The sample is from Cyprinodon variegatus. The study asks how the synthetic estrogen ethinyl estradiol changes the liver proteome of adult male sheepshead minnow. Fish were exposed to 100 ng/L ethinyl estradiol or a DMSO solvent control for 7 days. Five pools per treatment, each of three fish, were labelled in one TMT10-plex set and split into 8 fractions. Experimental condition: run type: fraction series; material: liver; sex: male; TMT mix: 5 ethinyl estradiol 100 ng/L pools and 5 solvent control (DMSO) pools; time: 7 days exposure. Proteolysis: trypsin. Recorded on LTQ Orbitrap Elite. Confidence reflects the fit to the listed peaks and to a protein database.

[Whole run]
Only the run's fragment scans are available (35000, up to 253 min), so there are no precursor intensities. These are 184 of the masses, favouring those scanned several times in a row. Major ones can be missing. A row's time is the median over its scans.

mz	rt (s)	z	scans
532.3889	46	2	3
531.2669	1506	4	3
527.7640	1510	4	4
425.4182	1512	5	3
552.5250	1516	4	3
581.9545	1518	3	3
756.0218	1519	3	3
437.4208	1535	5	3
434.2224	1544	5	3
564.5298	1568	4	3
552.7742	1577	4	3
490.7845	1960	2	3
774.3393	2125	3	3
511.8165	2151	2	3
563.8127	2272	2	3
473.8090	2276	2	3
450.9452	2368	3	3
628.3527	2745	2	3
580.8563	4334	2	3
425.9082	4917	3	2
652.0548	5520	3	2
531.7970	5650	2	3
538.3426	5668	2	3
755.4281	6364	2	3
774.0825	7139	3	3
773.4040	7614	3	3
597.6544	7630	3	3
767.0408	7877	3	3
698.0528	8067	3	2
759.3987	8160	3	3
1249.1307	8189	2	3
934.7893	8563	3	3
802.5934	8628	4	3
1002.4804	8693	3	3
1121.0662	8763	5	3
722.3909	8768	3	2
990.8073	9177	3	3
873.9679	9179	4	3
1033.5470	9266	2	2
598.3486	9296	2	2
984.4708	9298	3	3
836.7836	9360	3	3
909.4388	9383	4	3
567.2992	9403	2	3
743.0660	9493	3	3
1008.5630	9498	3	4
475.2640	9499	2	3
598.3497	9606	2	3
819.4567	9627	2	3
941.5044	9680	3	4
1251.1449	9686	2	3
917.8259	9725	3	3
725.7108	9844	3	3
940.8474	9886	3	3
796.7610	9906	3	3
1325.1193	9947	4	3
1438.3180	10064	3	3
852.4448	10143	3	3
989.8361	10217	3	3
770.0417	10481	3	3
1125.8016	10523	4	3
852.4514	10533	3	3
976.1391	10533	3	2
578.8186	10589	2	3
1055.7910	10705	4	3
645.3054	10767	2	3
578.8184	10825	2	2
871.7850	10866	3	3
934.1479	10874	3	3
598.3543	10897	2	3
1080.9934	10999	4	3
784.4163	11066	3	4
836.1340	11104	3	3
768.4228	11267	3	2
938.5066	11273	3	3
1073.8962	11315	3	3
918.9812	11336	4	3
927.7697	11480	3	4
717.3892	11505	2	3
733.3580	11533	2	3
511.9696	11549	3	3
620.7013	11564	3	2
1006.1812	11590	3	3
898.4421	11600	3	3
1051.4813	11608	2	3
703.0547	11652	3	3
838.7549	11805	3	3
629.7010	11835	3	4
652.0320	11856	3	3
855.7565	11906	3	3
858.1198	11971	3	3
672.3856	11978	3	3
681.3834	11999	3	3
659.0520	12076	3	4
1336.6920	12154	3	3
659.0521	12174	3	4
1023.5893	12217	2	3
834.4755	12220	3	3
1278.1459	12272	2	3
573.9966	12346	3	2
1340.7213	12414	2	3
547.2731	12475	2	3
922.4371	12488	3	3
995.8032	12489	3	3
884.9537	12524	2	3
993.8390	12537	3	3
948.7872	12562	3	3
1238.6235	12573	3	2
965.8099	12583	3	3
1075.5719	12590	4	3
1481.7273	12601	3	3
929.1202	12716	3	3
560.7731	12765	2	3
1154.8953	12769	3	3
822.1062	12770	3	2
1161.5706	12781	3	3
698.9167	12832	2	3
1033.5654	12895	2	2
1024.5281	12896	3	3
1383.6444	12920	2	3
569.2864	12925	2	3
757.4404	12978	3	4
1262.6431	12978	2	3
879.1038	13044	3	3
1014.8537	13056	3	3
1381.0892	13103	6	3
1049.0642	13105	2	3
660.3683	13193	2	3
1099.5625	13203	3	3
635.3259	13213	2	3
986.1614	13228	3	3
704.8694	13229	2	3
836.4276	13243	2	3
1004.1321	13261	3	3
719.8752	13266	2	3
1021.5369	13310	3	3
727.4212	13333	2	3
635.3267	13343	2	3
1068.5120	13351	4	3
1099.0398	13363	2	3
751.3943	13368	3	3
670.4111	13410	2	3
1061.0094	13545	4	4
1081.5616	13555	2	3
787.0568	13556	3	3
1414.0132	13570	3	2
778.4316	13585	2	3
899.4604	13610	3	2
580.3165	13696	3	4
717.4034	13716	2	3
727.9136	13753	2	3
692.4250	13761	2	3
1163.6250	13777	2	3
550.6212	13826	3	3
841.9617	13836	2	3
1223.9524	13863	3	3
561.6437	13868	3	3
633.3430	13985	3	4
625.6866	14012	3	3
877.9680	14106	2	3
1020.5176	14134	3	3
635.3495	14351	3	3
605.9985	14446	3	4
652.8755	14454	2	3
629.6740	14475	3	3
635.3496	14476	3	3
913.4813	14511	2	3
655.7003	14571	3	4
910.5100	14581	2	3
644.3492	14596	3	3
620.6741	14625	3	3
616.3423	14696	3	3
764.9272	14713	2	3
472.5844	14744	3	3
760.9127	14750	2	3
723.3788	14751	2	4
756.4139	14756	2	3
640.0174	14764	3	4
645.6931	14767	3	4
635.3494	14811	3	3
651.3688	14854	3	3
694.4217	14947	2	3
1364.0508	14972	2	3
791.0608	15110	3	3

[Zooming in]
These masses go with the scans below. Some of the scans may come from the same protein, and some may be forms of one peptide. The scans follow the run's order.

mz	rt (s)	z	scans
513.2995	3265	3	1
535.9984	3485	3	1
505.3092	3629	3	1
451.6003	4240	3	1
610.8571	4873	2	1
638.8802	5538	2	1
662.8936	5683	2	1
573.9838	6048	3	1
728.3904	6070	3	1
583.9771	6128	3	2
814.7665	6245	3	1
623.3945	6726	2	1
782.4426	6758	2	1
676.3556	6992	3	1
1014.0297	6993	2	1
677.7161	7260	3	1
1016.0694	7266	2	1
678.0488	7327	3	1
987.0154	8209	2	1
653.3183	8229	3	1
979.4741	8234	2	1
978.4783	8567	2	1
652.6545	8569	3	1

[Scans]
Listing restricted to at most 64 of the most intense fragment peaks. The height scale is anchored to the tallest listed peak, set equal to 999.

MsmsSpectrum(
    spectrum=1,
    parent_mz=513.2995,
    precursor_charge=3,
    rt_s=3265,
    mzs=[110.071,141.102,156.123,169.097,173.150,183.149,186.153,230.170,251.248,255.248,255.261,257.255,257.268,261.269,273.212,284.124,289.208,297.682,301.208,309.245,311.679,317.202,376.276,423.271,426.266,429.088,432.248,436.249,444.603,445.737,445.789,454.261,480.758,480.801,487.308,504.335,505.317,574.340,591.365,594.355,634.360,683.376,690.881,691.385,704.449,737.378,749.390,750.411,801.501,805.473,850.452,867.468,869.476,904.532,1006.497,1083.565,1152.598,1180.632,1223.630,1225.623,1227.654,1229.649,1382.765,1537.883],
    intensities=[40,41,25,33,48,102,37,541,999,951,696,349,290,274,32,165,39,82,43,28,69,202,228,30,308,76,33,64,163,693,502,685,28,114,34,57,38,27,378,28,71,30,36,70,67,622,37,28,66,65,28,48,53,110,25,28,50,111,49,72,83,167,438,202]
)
Interpreted peaks:
y1	376.276
y2	504.335
y3	591.365
y4	704.449
y5	801.501
b1	317.202
b2	454.261
b4^2	311.679
b5	737.378
y2-NH3	487.308
y3-NH3	574.340
b2-H2O	436.249
a1	289.208
a2	426.266
prec	1537.883
int PAD	284.124
immonium H	110.071
intact tag	230.170
Match: [TMT6plex]-SHPADPISQK[TMT6plex] [strong]
From: Glutamine--tRNA ligase (A0A3Q2GI66)

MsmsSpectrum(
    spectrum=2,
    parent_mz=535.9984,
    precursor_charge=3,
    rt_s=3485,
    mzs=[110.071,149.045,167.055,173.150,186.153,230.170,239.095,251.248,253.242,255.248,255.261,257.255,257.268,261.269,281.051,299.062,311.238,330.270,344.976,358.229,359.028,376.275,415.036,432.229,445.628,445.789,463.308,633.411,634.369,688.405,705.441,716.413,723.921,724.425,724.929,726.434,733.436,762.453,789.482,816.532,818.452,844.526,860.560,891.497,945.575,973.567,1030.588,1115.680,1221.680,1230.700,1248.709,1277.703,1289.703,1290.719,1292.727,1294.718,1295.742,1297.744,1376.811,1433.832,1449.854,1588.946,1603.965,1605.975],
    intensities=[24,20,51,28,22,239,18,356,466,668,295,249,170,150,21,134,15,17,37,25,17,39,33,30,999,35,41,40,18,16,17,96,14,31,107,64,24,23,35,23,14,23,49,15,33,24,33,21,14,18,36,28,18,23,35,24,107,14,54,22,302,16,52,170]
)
Interpreted peaks:
y1	376.275
y2	463.308
y4	633.411
y5	762.453
y6	891.497
b1	358.229
b3	844.526
b4	973.567
b5	1030.588
b7	1230.700
a3	816.532
a4	945.575
prec	1605.975
intact tag	230.170
Match: [TMT6plex]-QK[TMT6plex]EEGLSK[TMT6plex] [strong]
From: Solute carrier family 16 member 10 (A0A3Q2DLQ4)

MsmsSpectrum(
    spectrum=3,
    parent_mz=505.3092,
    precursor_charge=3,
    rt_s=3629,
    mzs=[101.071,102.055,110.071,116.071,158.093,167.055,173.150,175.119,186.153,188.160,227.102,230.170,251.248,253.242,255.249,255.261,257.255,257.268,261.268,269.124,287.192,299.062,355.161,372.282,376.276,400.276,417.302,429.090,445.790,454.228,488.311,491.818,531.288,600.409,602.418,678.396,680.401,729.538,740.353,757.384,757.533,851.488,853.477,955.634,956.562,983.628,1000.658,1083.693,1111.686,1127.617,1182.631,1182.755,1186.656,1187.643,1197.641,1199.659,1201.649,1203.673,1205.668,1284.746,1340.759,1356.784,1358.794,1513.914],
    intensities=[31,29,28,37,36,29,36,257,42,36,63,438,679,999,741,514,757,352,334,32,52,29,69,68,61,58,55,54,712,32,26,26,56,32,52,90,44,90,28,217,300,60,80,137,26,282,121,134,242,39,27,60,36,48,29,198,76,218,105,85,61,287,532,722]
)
Interpreted peaks:
y1	175.119
y4	531.288
y6	757.384
b1	287.192
b2	400.276
b3	757.533
b5	983.628
b6	1111.686
y1-NH3	158.093
y6-NH3	740.353
a2	372.282
a3	729.538
a5	955.634
a6	1083.693
prec	1513.914
immonium Q	101.071
immonium E	102.055
intact tag	230.170
Match: [TMT6plex]-GLK[TMT6plex]PEQVER [very strong]
From: Aspartate aminotransferase (A0A3Q2FD41)

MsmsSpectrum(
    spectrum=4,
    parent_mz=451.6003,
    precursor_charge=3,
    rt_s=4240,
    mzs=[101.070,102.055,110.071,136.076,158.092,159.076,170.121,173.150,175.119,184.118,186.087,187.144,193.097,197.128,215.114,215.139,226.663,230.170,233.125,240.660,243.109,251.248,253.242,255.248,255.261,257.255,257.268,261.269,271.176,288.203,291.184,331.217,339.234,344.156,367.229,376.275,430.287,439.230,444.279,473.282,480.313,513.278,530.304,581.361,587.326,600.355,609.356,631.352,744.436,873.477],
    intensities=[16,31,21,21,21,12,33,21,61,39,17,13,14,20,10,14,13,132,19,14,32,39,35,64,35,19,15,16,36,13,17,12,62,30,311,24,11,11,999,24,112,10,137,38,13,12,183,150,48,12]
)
Interpreted peaks:
y1	175.119
y2	288.203
y4	473.282
y5	530.304
y6	631.352
y7	744.436
y8	873.477
b1	367.229
b1^2	184.118
b2	480.313
b2^2	240.660
b3	609.356
y1-NH3	158.092
y2-NH3	271.176
y5-NH3	513.278
a1	339.234
a3	581.361
int TG	159.076
int GQ	186.087
int IT-CO	187.144
int IT-H2O	197.128
int IT	215.139
int GGQ	243.109
int TGGQ	344.156
immonium Q	101.070
immonium E	102.055
immonium H	110.071
intact tag	230.170
Match: [TMT6plex]-HLEITGGQIR [very strong]
From: Glutamine--tRNA ligase (A0A3Q2GI66)

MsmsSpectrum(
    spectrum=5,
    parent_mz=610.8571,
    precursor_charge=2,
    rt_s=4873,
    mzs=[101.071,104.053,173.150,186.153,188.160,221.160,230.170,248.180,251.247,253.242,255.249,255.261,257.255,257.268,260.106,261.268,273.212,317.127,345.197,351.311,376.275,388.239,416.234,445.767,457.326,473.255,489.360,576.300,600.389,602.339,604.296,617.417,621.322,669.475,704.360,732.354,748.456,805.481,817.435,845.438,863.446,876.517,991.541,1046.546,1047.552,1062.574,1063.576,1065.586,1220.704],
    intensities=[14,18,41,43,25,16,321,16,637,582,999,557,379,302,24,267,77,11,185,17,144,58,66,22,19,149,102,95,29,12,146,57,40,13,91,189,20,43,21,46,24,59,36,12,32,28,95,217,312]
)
Interpreted peaks:
y1	376.275
y2	489.360
y3	617.417
y4	748.456
y5	805.481
y6	876.517
b1	345.197
b2	416.234
b3	473.255
b4	604.296
b5	732.354
b6	845.438
y3-NH3	600.389
a2	388.239
a4	576.300
a5	704.360
prec-NH3^2	602.339
prec	1220.704
immonium Q	101.071
immonium M	104.053
intact tag	230.170
Match: [TMT6plex]-DAGMQLK[TMT6plex] [very strong]
From: Aspartate aminotransferase (A0A3Q2FD41)

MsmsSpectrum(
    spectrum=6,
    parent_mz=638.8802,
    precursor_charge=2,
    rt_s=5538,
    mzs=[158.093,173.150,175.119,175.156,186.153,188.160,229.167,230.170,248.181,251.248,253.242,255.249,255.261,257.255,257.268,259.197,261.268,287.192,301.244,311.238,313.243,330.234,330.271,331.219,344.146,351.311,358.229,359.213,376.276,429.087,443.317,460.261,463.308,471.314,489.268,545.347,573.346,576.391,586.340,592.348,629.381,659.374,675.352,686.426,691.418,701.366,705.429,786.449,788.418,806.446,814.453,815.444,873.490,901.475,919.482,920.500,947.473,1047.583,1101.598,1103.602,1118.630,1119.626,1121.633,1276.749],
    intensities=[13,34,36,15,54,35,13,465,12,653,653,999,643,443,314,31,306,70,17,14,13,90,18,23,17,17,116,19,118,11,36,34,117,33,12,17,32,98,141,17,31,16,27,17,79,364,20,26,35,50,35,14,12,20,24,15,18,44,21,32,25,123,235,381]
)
Interpreted peaks:
y1	376.276
y2	463.308
y3	576.391
y4	691.418
y5	806.446
b1	287.192
b2	358.229
b3	471.314
b4	586.340
b5	701.366
b6	814.453
b7	901.475
a1	259.197
a2	330.234
a3	443.317
a7	873.490
prec	1276.749
intact tag	230.170
Match: [TMT6plex]-GALDDISK[TMT6plex] [very strong]
From: Aspartate aminotransferase (A0A3Q2FD41)

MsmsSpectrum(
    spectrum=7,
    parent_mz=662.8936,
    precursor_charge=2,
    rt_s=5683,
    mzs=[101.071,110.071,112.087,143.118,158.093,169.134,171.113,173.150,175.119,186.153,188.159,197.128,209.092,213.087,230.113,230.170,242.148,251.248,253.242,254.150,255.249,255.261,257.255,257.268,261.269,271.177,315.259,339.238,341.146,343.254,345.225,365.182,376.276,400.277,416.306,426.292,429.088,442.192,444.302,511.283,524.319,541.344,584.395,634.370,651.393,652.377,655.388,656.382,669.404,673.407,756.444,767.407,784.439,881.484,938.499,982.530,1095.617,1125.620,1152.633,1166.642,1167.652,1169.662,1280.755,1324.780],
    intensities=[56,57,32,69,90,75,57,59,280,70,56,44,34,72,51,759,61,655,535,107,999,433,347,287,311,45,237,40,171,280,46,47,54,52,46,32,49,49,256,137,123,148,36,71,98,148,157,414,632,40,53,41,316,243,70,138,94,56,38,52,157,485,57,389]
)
Interpreted peaks:
y1	175.119
y3	345.225
y5^2	271.177
y6	669.404
y9	982.530
b1	343.254
b2	444.302
b4	656.382
b5	784.439
y1-NH3	158.093
y5-NH3	524.319
y6-NH3	652.377
b2-H2O	426.292
b5-NH3	767.407
a1	315.259
a2	416.306
a5	756.444
prec	1324.780
int PVG	254.150
int PDQ	341.146
int TPDQ	442.192
immonium Q	101.071
immonium R-NH3	112.087
intact tag	230.170
Match: [TMT6plex]-LTPDQPVGLR [very strong]
From: Glutamine--tRNA ligase (A0A3Q2GI66)

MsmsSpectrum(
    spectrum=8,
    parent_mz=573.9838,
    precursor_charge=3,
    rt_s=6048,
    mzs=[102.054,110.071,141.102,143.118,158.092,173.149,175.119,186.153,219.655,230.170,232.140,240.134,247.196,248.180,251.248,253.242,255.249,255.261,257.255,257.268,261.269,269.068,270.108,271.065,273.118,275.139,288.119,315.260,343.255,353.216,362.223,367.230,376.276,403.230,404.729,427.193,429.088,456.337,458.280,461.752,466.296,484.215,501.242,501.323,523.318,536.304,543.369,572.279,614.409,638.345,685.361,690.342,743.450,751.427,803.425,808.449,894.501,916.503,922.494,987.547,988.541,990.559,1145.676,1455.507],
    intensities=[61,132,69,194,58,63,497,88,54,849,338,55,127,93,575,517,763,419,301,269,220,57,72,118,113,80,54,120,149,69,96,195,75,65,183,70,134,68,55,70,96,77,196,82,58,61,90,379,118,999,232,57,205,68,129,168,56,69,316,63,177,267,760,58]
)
Interpreted peaks:
y1	175.119
y2	232.140
y5	501.242
y6	572.279
y7	685.361
b1	367.230
b2	466.296
b3	523.318
b4	638.345
b5	751.427
b6	808.449
b6^2	404.729
b7	922.494
b7^2	461.752
y1-NH3	158.092
y4-NH3	427.193
y5-NH3	484.215
a7	894.501
int GPD	270.108
immonium H	110.071
intact tag	230.170
Match: [TMT6plex]-HVGDLGNIIAGPDGR [very strong]
From: Superoxide dismutase copper chaperone (A0A3Q2FVL3)

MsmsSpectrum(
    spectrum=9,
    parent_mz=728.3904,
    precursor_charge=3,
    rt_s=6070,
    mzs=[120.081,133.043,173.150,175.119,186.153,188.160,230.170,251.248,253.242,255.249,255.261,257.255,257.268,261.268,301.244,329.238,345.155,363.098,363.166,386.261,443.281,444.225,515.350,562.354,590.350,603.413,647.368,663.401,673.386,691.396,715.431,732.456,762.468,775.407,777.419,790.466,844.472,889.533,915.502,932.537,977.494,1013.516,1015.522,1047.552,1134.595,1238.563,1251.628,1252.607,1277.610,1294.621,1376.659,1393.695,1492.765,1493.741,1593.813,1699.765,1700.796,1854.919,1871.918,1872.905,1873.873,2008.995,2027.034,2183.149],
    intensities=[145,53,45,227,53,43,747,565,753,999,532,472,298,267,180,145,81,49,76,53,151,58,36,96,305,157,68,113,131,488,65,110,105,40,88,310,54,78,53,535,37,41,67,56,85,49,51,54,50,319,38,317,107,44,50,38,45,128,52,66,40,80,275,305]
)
Interpreted peaks:
y1	175.119
y3	603.413
y4	732.456
y6	932.537
y8	1134.595
y9	1294.621
y10	1393.695
y11	1492.765
y12	1593.813
y15	1854.919
b1	329.238
b2	386.261
b3	443.281
b4	590.350
b5	691.396
b6	790.466
b7	889.533
b10	1251.628
y2-NH3	515.350
y4-NH3	715.431
y5-NH3	844.472
y6-NH3	915.502
y9-NH3	1277.610
y10-NH3	1376.659
b5-H2O	673.386
a1	301.244
a4	562.354
a5	663.401
a6	762.468
prec	2183.149
int C[Carbamidomethyl]SD	363.098
int GGFT	363.166
immonium F	120.081
immonium C(cam)	133.043
intact tag	230.170
Match: [TMT6plex]-VGGFTVVC[Carbamidomethyl]SDAEEAK[TMT6plex]R [very strong]
From: Aspartate aminotransferase (A0A3Q2FD41)

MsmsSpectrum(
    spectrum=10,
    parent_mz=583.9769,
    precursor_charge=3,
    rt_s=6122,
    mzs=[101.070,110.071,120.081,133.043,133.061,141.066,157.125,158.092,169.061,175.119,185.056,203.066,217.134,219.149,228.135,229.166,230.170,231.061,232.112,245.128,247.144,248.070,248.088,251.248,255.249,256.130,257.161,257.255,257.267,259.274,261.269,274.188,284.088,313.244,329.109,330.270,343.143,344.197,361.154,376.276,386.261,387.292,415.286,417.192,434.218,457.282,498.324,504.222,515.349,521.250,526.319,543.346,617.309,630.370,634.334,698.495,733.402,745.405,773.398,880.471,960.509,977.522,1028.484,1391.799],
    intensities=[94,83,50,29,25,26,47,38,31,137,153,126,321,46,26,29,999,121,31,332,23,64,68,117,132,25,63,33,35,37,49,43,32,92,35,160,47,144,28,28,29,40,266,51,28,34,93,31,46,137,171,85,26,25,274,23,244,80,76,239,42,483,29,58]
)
Interpreted peaks:
y1	175.119
y2	274.188
y3	434.218
y4	521.250
y5	634.334
y6	733.402
y7	880.471
y8	977.522
y10	1391.799
b2	231.061
b5	773.398
y1-NH3	158.092
y2-NH3	257.161
y3-NH3	417.192
y4-NH3	504.222
y5-NH3	617.309
a2	203.066
a5	745.405
int LSC[Carbamidomethyl]-H2O	343.143
int PFV	344.197
int LSC[Carbamidomethyl]	361.154
int PFVL	457.282
int QGK[TMT6plex]	543.346
immonium Q	101.070
immonium F	120.081
immonium C(cam)	133.043
intact tag	230.170
Match: DDQGK[TMT6plex]PFVLSC[Carbamidomethyl]VR [very strong]
From: Aspartate aminotransferase (A0A3Q2FD41)

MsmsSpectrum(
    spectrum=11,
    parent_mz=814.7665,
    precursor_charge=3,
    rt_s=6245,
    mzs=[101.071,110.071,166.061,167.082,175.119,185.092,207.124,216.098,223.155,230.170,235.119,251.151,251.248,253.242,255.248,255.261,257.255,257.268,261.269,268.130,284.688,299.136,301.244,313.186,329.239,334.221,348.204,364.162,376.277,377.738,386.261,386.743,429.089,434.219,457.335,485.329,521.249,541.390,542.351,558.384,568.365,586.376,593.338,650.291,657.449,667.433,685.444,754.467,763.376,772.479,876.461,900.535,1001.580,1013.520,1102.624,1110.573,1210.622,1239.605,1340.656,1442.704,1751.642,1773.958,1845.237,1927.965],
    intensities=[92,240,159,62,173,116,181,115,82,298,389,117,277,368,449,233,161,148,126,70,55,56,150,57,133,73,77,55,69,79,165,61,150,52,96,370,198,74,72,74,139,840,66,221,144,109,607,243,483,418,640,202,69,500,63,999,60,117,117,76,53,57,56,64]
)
Interpreted peaks:
y1	175.119
y3	434.219
y4	521.249
y5	650.291
y6	763.376
y7	876.461
y8	1013.520
y9	1110.573
y10	1239.605
y11	1340.656
b1	329.239
b2	386.261
b3	485.329
b4	586.376
b5	685.444
b6	772.479
b7	900.535
b8	1001.580
b9	1102.624
b4-H2O	568.365
b5-H2O	667.433
b6-H2O	754.467
a1	301.244
a3	457.335
a4	558.384
a5	657.449
int PH-CO	207.124
int SQ	216.098
int HL-CO	223.155
int PH	235.119
int HL	251.151
int PHL	348.204
int EPH	364.162
immonium Q	101.071
immonium H	110.071
intact tag	230.170
Match: [TMT6plex]-VGVTVSQTTTEPHLLESC[Carbamidomethyl]VR [very strong]
From: Glutamine--tRNA ligase (A0A3Q2GI66)

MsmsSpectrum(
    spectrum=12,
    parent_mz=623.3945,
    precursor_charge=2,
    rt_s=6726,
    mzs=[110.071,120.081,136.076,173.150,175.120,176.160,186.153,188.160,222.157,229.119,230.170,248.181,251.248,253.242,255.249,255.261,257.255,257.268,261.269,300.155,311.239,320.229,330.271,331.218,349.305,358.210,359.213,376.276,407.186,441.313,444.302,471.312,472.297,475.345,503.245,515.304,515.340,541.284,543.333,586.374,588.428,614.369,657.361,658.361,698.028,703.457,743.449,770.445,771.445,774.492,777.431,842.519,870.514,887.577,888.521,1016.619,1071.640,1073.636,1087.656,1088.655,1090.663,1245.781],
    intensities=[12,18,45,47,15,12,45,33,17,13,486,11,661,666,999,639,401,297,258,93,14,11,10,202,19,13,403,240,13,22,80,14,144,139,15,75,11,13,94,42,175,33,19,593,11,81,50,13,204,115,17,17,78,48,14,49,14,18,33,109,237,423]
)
Interpreted peaks:
y1	376.276
y2	475.345
y3	588.428
y4	703.457
y5	774.492
y6	887.577
b1	359.213
b2	472.297
b3	543.333
b4	658.361
b5	771.445
b6	870.514
a1	331.218
a2	444.302
a3	515.340
a5	743.449
a6	842.519
prec	1245.781
int IAD	300.155
intact tag	230.170
Match: [TMT6plex]-EIADLVK[TMT6plex] [strong]
From: Aspartate aminotransferase (A0A3Q2FD41)
Further peaks fit a co-eluting peptide: [TMT6plex]-LGDVYVNDAFGTAHR, charge 3, m/z 621.99; its peaks: y1 175.120, b3 515.304, y5 541.284, b4 614.369, b5 777.431

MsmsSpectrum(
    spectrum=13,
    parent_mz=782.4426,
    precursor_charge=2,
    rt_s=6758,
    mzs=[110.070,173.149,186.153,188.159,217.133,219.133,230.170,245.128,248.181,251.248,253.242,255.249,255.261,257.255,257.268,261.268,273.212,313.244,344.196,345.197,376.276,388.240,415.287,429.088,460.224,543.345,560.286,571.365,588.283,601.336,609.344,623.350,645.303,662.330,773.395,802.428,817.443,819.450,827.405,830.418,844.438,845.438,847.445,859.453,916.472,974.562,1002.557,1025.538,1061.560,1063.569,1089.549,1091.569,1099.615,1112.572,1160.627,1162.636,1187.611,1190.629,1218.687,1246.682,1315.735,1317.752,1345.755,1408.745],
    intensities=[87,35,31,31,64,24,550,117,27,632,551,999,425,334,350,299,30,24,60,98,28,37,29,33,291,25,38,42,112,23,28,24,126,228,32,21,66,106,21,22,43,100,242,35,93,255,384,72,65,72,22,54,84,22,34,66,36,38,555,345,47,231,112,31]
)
Interpreted peaks:
y2	219.133
b1	345.197
b2	460.224
b3	588.283
b4	645.303
b5	1002.557
b6	1099.615
b7	1246.682
b8	1345.755
y9-H2O^2	601.336
a3	560.286
a5	974.562
a7	1218.687
a8	1317.752
intact tag	230.170
Match: [TMT6plex]-DDQGK[TMT6plex]PFVLS [very strong]
From: Aspartate aminotransferase (A0A3Q2FD41)

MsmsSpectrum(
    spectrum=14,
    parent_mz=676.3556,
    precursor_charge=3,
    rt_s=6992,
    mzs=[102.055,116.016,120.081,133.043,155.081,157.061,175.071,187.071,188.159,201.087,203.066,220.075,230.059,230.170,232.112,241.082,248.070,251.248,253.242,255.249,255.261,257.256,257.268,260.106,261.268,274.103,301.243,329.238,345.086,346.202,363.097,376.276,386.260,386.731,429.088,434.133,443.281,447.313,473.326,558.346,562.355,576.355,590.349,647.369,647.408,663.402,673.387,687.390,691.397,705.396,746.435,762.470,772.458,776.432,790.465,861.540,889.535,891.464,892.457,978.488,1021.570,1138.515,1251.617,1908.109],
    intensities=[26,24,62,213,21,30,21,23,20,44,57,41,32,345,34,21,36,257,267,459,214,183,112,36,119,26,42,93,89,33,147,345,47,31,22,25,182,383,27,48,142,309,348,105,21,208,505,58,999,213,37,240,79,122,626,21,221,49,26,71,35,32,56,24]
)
Compared with scan 9, the neutral mass is about 156.10 Da lighter. The peaks in common include scan 9's b1, b2, b3, b4, b5, b6, b7 and b10. Shifted by that mass: that scan's y3 to 447.313 (y2 here), y4 to 576.355 (y3 here), y6 to 776.432 (y5 here), y8 to 978.488 (y7 here), y9 to 1138.515 (y8 here).
Interpreted peaks:
y1	376.276
y2	447.313
y3	576.355
y4	705.396
y5	776.432
y6	891.464
y7	978.488
y8	1138.515
b1	329.238
b2	386.260
b3	443.281
b4	590.349
b5	691.397
b6	790.465
b7	889.535
b10	1251.617
y3-H2O	558.346
y4-H2O	687.390
b5-H2O	673.387
b6-H2O	772.458
a1	301.243
a4	562.355
a5	663.402
a6	762.470
a7	861.540
int SD-CO	175.071
int DA	187.071
int AE	201.087
int SD	203.066
int C[Carbamidomethyl]S-CO	220.075
int C[Carbamidomethyl]S-H2O	230.059
int VC[Carbamidomethyl]-CO	232.112
int C[Carbamidomethyl]S	248.070
int VC[Carbamidomethyl]	260.106
int SDA	274.103
int C[Carbamidomethyl]SD-H2O	345.086
int C[Carbamidomethyl]SD	363.097
int C[Carbamidomethyl]SDA	434.133
immonium E	102.055
immonium F	120.081
immonium C(cam)	133.043
intact tag	230.170
Match: [TMT6plex]-VGGFTVVC[Carbamidomethyl]SDAEEAK[TMT6plex] [very strong]
From: Aspartate aminotransferase (A0A3Q2FD41)

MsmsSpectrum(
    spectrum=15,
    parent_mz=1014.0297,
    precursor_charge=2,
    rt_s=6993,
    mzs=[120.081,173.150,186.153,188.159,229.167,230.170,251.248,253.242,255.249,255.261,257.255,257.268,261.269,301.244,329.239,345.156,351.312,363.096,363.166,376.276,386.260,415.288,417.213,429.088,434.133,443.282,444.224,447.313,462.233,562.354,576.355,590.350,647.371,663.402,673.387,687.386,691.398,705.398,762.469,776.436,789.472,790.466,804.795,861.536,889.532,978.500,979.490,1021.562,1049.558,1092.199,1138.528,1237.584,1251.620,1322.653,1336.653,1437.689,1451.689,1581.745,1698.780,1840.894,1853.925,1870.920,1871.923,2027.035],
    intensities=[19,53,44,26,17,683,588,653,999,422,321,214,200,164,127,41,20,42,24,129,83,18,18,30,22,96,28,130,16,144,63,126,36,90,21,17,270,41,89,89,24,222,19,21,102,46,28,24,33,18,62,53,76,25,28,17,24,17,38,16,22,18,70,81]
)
The same neutral mass as scan 14, at another charge and at about the same time. The peaks in common include scan 14's b10, y1, y2, y3, y4, y5, y7 and y8.
Interpreted peaks:
y1	376.276
y2	447.313
y3	576.355
y4	705.398
y5	776.436
y7	978.500
y8	1138.528
y9	1237.584
y10	1336.653
b1	329.239
b2	386.260
b3	443.282
b4	590.350
b5	691.398
b6	790.466
b7	889.532
b8	1049.558
b10	1251.620
b11	1322.653
b12	1451.689
y4-H2O	687.386
b5-H2O	673.387
a1	301.244
a3	415.288
a4	562.354
a5	663.402
a6	762.469
a7	861.536
a8	1021.562
int C[Carbamidomethyl]SD	363.096
int GGFT	363.166
int C[Carbamidomethyl]SDA	434.133
immonium F	120.081
intact tag	230.170
Match: [TMT6plex]-VGGFTVVC[Carbamidomethyl]SDAEEAK[TMT6plex] [very strong]
From: Aspartate aminotransferase (A0A3Q2FD41)

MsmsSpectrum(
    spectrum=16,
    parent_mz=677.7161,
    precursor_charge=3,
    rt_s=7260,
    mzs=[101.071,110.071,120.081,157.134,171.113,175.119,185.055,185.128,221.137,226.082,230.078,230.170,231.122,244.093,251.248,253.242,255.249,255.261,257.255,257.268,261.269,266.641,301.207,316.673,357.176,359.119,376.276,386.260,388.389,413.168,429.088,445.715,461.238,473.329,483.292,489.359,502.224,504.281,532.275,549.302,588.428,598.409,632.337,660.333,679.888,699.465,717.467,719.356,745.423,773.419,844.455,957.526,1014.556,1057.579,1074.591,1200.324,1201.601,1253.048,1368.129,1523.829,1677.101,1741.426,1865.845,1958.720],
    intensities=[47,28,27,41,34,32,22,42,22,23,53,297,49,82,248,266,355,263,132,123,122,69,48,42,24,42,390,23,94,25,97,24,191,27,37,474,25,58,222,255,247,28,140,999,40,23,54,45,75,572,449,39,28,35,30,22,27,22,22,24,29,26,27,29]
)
Interpreted peaks:
y1	376.276
y2	489.359
y3	588.428
y4	717.467
y8	1074.591
b1	301.207
b2	461.238
b3	532.275
b4	660.333
b5	773.419
b6	844.455
b8	1014.556
y4-H2O	699.465
y8-NH3	1057.579
a3	504.281
a4	632.337
a5	745.423
int LA-CO	157.134
int LG	171.113
int LA	185.128
int NE-H2O	226.082
int DN	230.078
int NE	244.093
int LGAD	357.176
int DNE	359.119
immonium Q	101.071
intact tag	230.170
Match: [TMT6plex]-AC[Carbamidomethyl]AQLALGADNEVLK[TMT6plex] [very strong]
From: Aspartate aminotransferase (A0A3Q2FD41)

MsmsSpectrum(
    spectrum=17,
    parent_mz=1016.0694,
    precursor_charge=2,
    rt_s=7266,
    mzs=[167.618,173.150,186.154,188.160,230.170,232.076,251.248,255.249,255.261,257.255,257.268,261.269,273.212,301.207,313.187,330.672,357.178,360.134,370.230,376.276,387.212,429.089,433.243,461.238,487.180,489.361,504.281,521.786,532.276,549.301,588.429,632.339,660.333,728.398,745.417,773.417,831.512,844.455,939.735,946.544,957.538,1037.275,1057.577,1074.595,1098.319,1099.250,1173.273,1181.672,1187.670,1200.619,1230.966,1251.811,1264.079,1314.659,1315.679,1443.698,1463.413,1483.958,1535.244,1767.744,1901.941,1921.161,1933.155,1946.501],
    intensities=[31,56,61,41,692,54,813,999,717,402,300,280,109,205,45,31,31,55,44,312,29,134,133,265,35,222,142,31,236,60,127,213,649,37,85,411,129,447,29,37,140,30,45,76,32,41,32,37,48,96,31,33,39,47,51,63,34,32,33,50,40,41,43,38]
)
The same neutral mass as scan 16, at another charge and at about the same time. The peaks in common include that scan's b3, b4, b5, b6, y1, y2, y3 and y8.
Interpreted peaks:
y1	376.276
y2	489.361
y3	588.429
y5	831.512
y6	946.544
y8	1074.595
y9	1187.670
b1	301.207
b2	461.238
b3	532.276
b4	660.333
b5	773.417
b6	844.455
b7	957.538
b10	1200.619
b11	1314.659
b12	1443.698
y8-NH3	1057.577
a1	273.212
a2	433.243
a3	504.281
a4	632.339
a5	745.417
int AQL	313.187
int LGAD	357.178
int C[Carbamidomethyl]AQ	360.134
intact tag	230.170
Match: [TMT6plex]-AC[Carbamidomethyl]AQLALGADNEVLK[TMT6plex] [very strong]
From: Aspartate aminotransferase (A0A3Q2FD41)

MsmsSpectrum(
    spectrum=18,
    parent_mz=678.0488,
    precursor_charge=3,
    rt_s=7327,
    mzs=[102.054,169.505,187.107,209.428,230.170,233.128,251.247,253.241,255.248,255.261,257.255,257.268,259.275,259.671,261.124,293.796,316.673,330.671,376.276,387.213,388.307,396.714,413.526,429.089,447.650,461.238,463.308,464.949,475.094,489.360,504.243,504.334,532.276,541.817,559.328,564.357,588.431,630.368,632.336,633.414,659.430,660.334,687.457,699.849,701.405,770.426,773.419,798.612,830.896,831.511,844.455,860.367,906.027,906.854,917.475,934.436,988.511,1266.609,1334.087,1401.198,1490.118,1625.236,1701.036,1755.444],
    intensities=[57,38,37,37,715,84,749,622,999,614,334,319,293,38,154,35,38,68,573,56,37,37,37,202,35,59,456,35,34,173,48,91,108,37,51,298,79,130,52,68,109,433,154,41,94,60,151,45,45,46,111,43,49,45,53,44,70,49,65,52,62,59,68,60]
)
Interpreted peaks:
y1	376.276
y2	489.360
y3	588.431
y5	831.511
b2	461.238
b3	532.276
b4	660.334
b5	773.419
b6	844.455
a4	632.336
immonium E	102.054
intact tag	230.170
Match: [TMT6plex]-AC[Carbamidomethyl]AQLALGADNEVLK[TMT6plex] as its M+1 isotope [very strong]
From: Aspartate aminotransferase (A0A3Q2FD41)

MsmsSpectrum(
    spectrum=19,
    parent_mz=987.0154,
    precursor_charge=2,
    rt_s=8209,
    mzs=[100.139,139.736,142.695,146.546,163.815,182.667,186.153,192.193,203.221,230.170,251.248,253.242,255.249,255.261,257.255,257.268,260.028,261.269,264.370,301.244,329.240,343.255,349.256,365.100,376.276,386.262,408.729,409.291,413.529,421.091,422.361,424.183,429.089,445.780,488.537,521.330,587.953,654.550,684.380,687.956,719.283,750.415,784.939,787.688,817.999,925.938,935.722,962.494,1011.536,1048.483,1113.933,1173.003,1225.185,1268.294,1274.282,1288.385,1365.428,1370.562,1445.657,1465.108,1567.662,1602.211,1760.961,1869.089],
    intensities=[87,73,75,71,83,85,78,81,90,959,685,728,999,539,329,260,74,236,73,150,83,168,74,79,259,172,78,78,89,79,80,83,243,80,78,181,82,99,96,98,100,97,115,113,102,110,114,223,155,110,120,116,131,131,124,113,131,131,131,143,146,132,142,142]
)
Interpreted peaks:
y1	376.276
y5	750.415
y7	962.494
b1	329.240
b2	386.262
b7	1011.536
a1	301.244
a3	521.330
intact tag	230.170
Match: [TMT6plex]-VGYFSLDPDSTADK[TMT6plex] [weak]
From: Glutamine--tRNA ligase (A0A3Q2GI66), if the peptide is right

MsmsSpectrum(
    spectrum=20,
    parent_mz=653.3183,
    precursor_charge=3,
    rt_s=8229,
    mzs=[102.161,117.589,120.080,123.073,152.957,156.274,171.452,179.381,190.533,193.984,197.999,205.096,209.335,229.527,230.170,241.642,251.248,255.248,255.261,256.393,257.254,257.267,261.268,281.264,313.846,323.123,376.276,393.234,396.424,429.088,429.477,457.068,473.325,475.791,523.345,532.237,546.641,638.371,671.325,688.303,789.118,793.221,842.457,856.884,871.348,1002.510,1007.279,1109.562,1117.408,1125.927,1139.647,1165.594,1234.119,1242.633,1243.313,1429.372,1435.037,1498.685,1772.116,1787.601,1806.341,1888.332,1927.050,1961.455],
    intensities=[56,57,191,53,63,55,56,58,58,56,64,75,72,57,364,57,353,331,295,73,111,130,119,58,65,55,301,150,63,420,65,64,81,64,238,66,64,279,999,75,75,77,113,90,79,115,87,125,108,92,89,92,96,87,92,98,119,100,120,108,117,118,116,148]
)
Interpreted peaks:
y1	376.276
y2	523.345
y3	638.371
y5	842.457
b1	393.234
b3	671.325
immonium F	120.080
intact tag	230.170
Match: [TMT6plex]-YYDPSTC[Carbamidomethyl]GFDFK[TMT6plex] [very strong]
From: Aspartate aminotransferase (A0A3Q2FD41)

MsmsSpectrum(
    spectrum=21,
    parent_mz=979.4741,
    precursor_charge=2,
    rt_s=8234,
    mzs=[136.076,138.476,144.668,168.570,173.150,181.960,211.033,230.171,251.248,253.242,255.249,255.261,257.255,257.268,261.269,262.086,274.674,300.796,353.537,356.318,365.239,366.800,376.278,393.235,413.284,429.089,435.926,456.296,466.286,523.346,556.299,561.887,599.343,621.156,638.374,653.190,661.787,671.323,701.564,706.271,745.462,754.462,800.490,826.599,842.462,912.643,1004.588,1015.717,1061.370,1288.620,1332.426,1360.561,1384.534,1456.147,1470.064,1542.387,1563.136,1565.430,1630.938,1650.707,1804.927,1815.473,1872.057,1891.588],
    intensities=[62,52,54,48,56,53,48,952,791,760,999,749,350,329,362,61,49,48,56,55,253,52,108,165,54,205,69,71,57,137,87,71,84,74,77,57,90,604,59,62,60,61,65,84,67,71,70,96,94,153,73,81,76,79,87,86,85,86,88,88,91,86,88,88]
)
The same neutral mass as scan 20, at another charge and at about the same time. The peaks in common include scan 20's b1, b3, y1, y2, y3 and y5.
Interpreted peaks:
y1	376.278
y2	523.346
y3	638.374
y5	842.462
b1	393.235
b2	556.299
b3	671.323
a1	365.239
immonium Y	136.076
intact tag	230.171
Match: [TMT6plex]-YYDPSTC[Carbamidomethyl]GFDFK[TMT6plex] [very strong]
From: Aspartate aminotransferase (A0A3Q2FD41)

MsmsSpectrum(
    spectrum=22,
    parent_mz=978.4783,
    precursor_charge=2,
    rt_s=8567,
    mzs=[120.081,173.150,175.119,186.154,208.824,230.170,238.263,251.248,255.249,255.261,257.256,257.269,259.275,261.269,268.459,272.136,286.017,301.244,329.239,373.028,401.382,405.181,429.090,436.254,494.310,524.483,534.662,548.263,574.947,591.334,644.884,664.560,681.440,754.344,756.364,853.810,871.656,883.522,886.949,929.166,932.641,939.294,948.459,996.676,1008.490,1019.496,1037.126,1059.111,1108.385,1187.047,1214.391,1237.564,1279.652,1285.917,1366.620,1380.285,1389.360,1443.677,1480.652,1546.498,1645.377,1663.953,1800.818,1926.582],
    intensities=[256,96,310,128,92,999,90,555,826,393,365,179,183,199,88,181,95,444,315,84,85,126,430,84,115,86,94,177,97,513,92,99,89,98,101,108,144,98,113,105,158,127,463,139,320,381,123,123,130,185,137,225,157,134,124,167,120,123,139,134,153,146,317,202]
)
Interpreted peaks:
y1	175.119
y4	548.263
y8	1008.490
y11	1237.564
y13	1480.652
b1	329.239
b3	591.334
b7	948.459
b8	1019.496
b10	1279.652
y2-NH3	272.136
a1	301.244
immonium F	120.081
intact tag	230.170
Match: [TMT6plex]-VFDQGGDAIFEQMNR [very strong]
From: Complex III subunit 9 (A0A3Q2EHL1)

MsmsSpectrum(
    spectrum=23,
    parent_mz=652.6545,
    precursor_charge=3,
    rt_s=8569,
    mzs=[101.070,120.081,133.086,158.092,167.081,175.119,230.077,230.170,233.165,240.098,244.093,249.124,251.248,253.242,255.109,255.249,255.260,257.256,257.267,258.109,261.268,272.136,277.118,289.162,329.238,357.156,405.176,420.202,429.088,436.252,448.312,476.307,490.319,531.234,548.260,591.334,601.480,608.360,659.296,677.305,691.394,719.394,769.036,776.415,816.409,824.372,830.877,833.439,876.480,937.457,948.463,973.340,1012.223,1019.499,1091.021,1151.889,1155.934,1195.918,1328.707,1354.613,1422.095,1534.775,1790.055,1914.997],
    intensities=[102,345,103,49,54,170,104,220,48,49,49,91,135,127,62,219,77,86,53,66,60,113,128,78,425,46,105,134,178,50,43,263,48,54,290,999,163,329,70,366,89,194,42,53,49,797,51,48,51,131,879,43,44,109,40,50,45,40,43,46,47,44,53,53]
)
The same neutral mass as scan 22, in a different charge state and at about the same time. Shared peaks include that scan's b1, b3, b7, b8, y1 and y4.
Interpreted peaks:
y1	175.119
y2	289.162
y3	420.202
y4	548.260
y5	677.305
y6	824.372
y7	937.457
b1	329.238
b2	476.307
b3	591.334
b4	719.394
b5	776.415
b6	833.439
b7	948.463
b8	1019.499
y1-NH3	158.092
y2-NH3	272.136
y4-NH3	531.234
y5-H2O	659.296
b6-NH3	816.409
a2	448.312
a4	691.394
int GGD	230.077
int EQ-H2O	240.098
int DQ	244.093
int FE-CO	249.124
int EQ	258.109
int FE	277.118
int FEQ	405.176
immonium Q	101.070
immonium F	120.081
intact tag	230.170
Match: [TMT6plex]-VFDQGGDAIFEQMNR [very strong]
From: Complex III subunit 9 (A0A3Q2EHL1)

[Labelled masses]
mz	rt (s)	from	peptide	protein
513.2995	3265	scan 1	[TMT6plex]-SHPADPISQK[TMT6plex]	Glutamine--tRNA ligase (A0A3Q2GI66)
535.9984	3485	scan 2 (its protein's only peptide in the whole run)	[TMT6plex]-QK[TMT6plex]EEGLSK[TMT6plex]	Solute carrier family 16 member 10 (A0A3Q2DLQ4) (rests on one peptide)
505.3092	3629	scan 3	[TMT6plex]-GLK[TMT6plex]PEQVER	Aspartate aminotransferase (A0A3Q2FD41)
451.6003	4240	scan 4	[TMT6plex]-HLEITGGQIR	Glutamine--tRNA ligase (A0A3Q2GI66)
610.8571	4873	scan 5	[TMT6plex]-DAGMQLK[TMT6plex]	Aspartate aminotransferase (A0A3Q2FD41)
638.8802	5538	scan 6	[TMT6plex]-GALDDISK[TMT6plex]	Aspartate aminotransferase (A0A3Q2FD41)
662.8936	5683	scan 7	[TMT6plex]-LTPDQPVGLR	Glutamine--tRNA ligase (A0A3Q2GI66)
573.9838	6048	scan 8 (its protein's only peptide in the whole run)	[TMT6plex]-HVGDLGNIIAGPDGR	Superoxide dismutase copper chaperone (A0A3Q2FVL3) (rests on one peptide)
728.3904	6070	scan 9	[TMT6plex]-VGGFTVVC[Carbamidomethyl]SDAEEAK[TMT6plex]R	Aspartate aminotransferase (A0A3Q2FD41)
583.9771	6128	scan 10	DDQGK[TMT6plex]PFVLSC[Carbamidomethyl]VR	Aspartate aminotransferase (A0A3Q2FD41)
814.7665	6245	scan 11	[TMT6plex]-VGVTVSQTTTEPHLLESC[Carbamidomethyl]VR	Glutamine--tRNA ligase (A0A3Q2GI66)
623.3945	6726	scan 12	[TMT6plex]-EIADLVK[TMT6plex]	Aspartate aminotransferase (A0A3Q2FD41)
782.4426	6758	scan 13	[TMT6plex]-DDQGK[TMT6plex]PFVLS	Aspartate aminotransferase (A0A3Q2FD41)
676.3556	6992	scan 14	[TMT6plex]-VGGFTVVC[Carbamidomethyl]SDAEEAK[TMT6plex]	Aspartate aminotransferase (A0A3Q2FD41)
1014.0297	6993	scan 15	[TMT6plex]-VGGFTVVC[Carbamidomethyl]SDAEEAK[TMT6plex]	Aspartate aminotransferase (A0A3Q2FD41)
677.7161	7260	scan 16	[TMT6plex]-AC[Carbamidomethyl]AQLALGADNEVLK[TMT6plex]	Aspartate aminotransferase (A0A3Q2FD41)
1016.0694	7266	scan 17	[TMT6plex]-AC[Carbamidomethyl]AQLALGADNEVLK[TMT6plex]	Aspartate aminotransferase (A0A3Q2FD41)
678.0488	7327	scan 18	[TMT6plex]-AC[Carbamidomethyl]AQLALGADNEVLK[TMT6plex] as its M+1 isotope	Aspartate aminotransferase (A0A3Q2FD41)
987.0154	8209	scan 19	[TMT6plex]-VGYFSLDPDSTADK[TMT6plex] (only a guess)	Glutamine--tRNA ligase (A0A3Q2GI66), if the peptide is right
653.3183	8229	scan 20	[TMT6plex]-YYDPSTC[Carbamidomethyl]GFDFK[TMT6plex]	Aspartate aminotransferase (A0A3Q2FD41)
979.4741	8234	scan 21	[TMT6plex]-YYDPSTC[Carbamidomethyl]GFDFK[TMT6plex]	Aspartate aminotransferase (A0A3Q2FD41)
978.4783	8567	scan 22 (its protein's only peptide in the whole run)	[TMT6plex]-VFDQGGDAIFEQMNR	Complex III subunit 9 (A0A3Q2EHL1) (rests on one peptide)
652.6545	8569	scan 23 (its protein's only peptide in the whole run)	[TMT6plex]-VFDQGGDAIFEQMNR	Complex III subunit 9 (A0A3Q2EHL1) (rests on one peptide)

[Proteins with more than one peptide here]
- Scans 1, 4, 7 and 11: 4 peptides of Glutamine--tRNA ligase (A0A3Q2GI66). These scans cover residues 95-104, 257-266, 540-559 and 631-640 of its 776 residues. Scan 19 may belong here too.
- Scans 3, 5, 6, 9, 10, 12, 13, 14, 15, 16, 17, 18, 20 and 21: 10 peptides of Aspartate aminotransferase (A0A3Q2FD41). These scans cover residues 67-79, 106-120, 169-175, 179-198, 226-232, 286-301 and 383-391 of its 428 residues.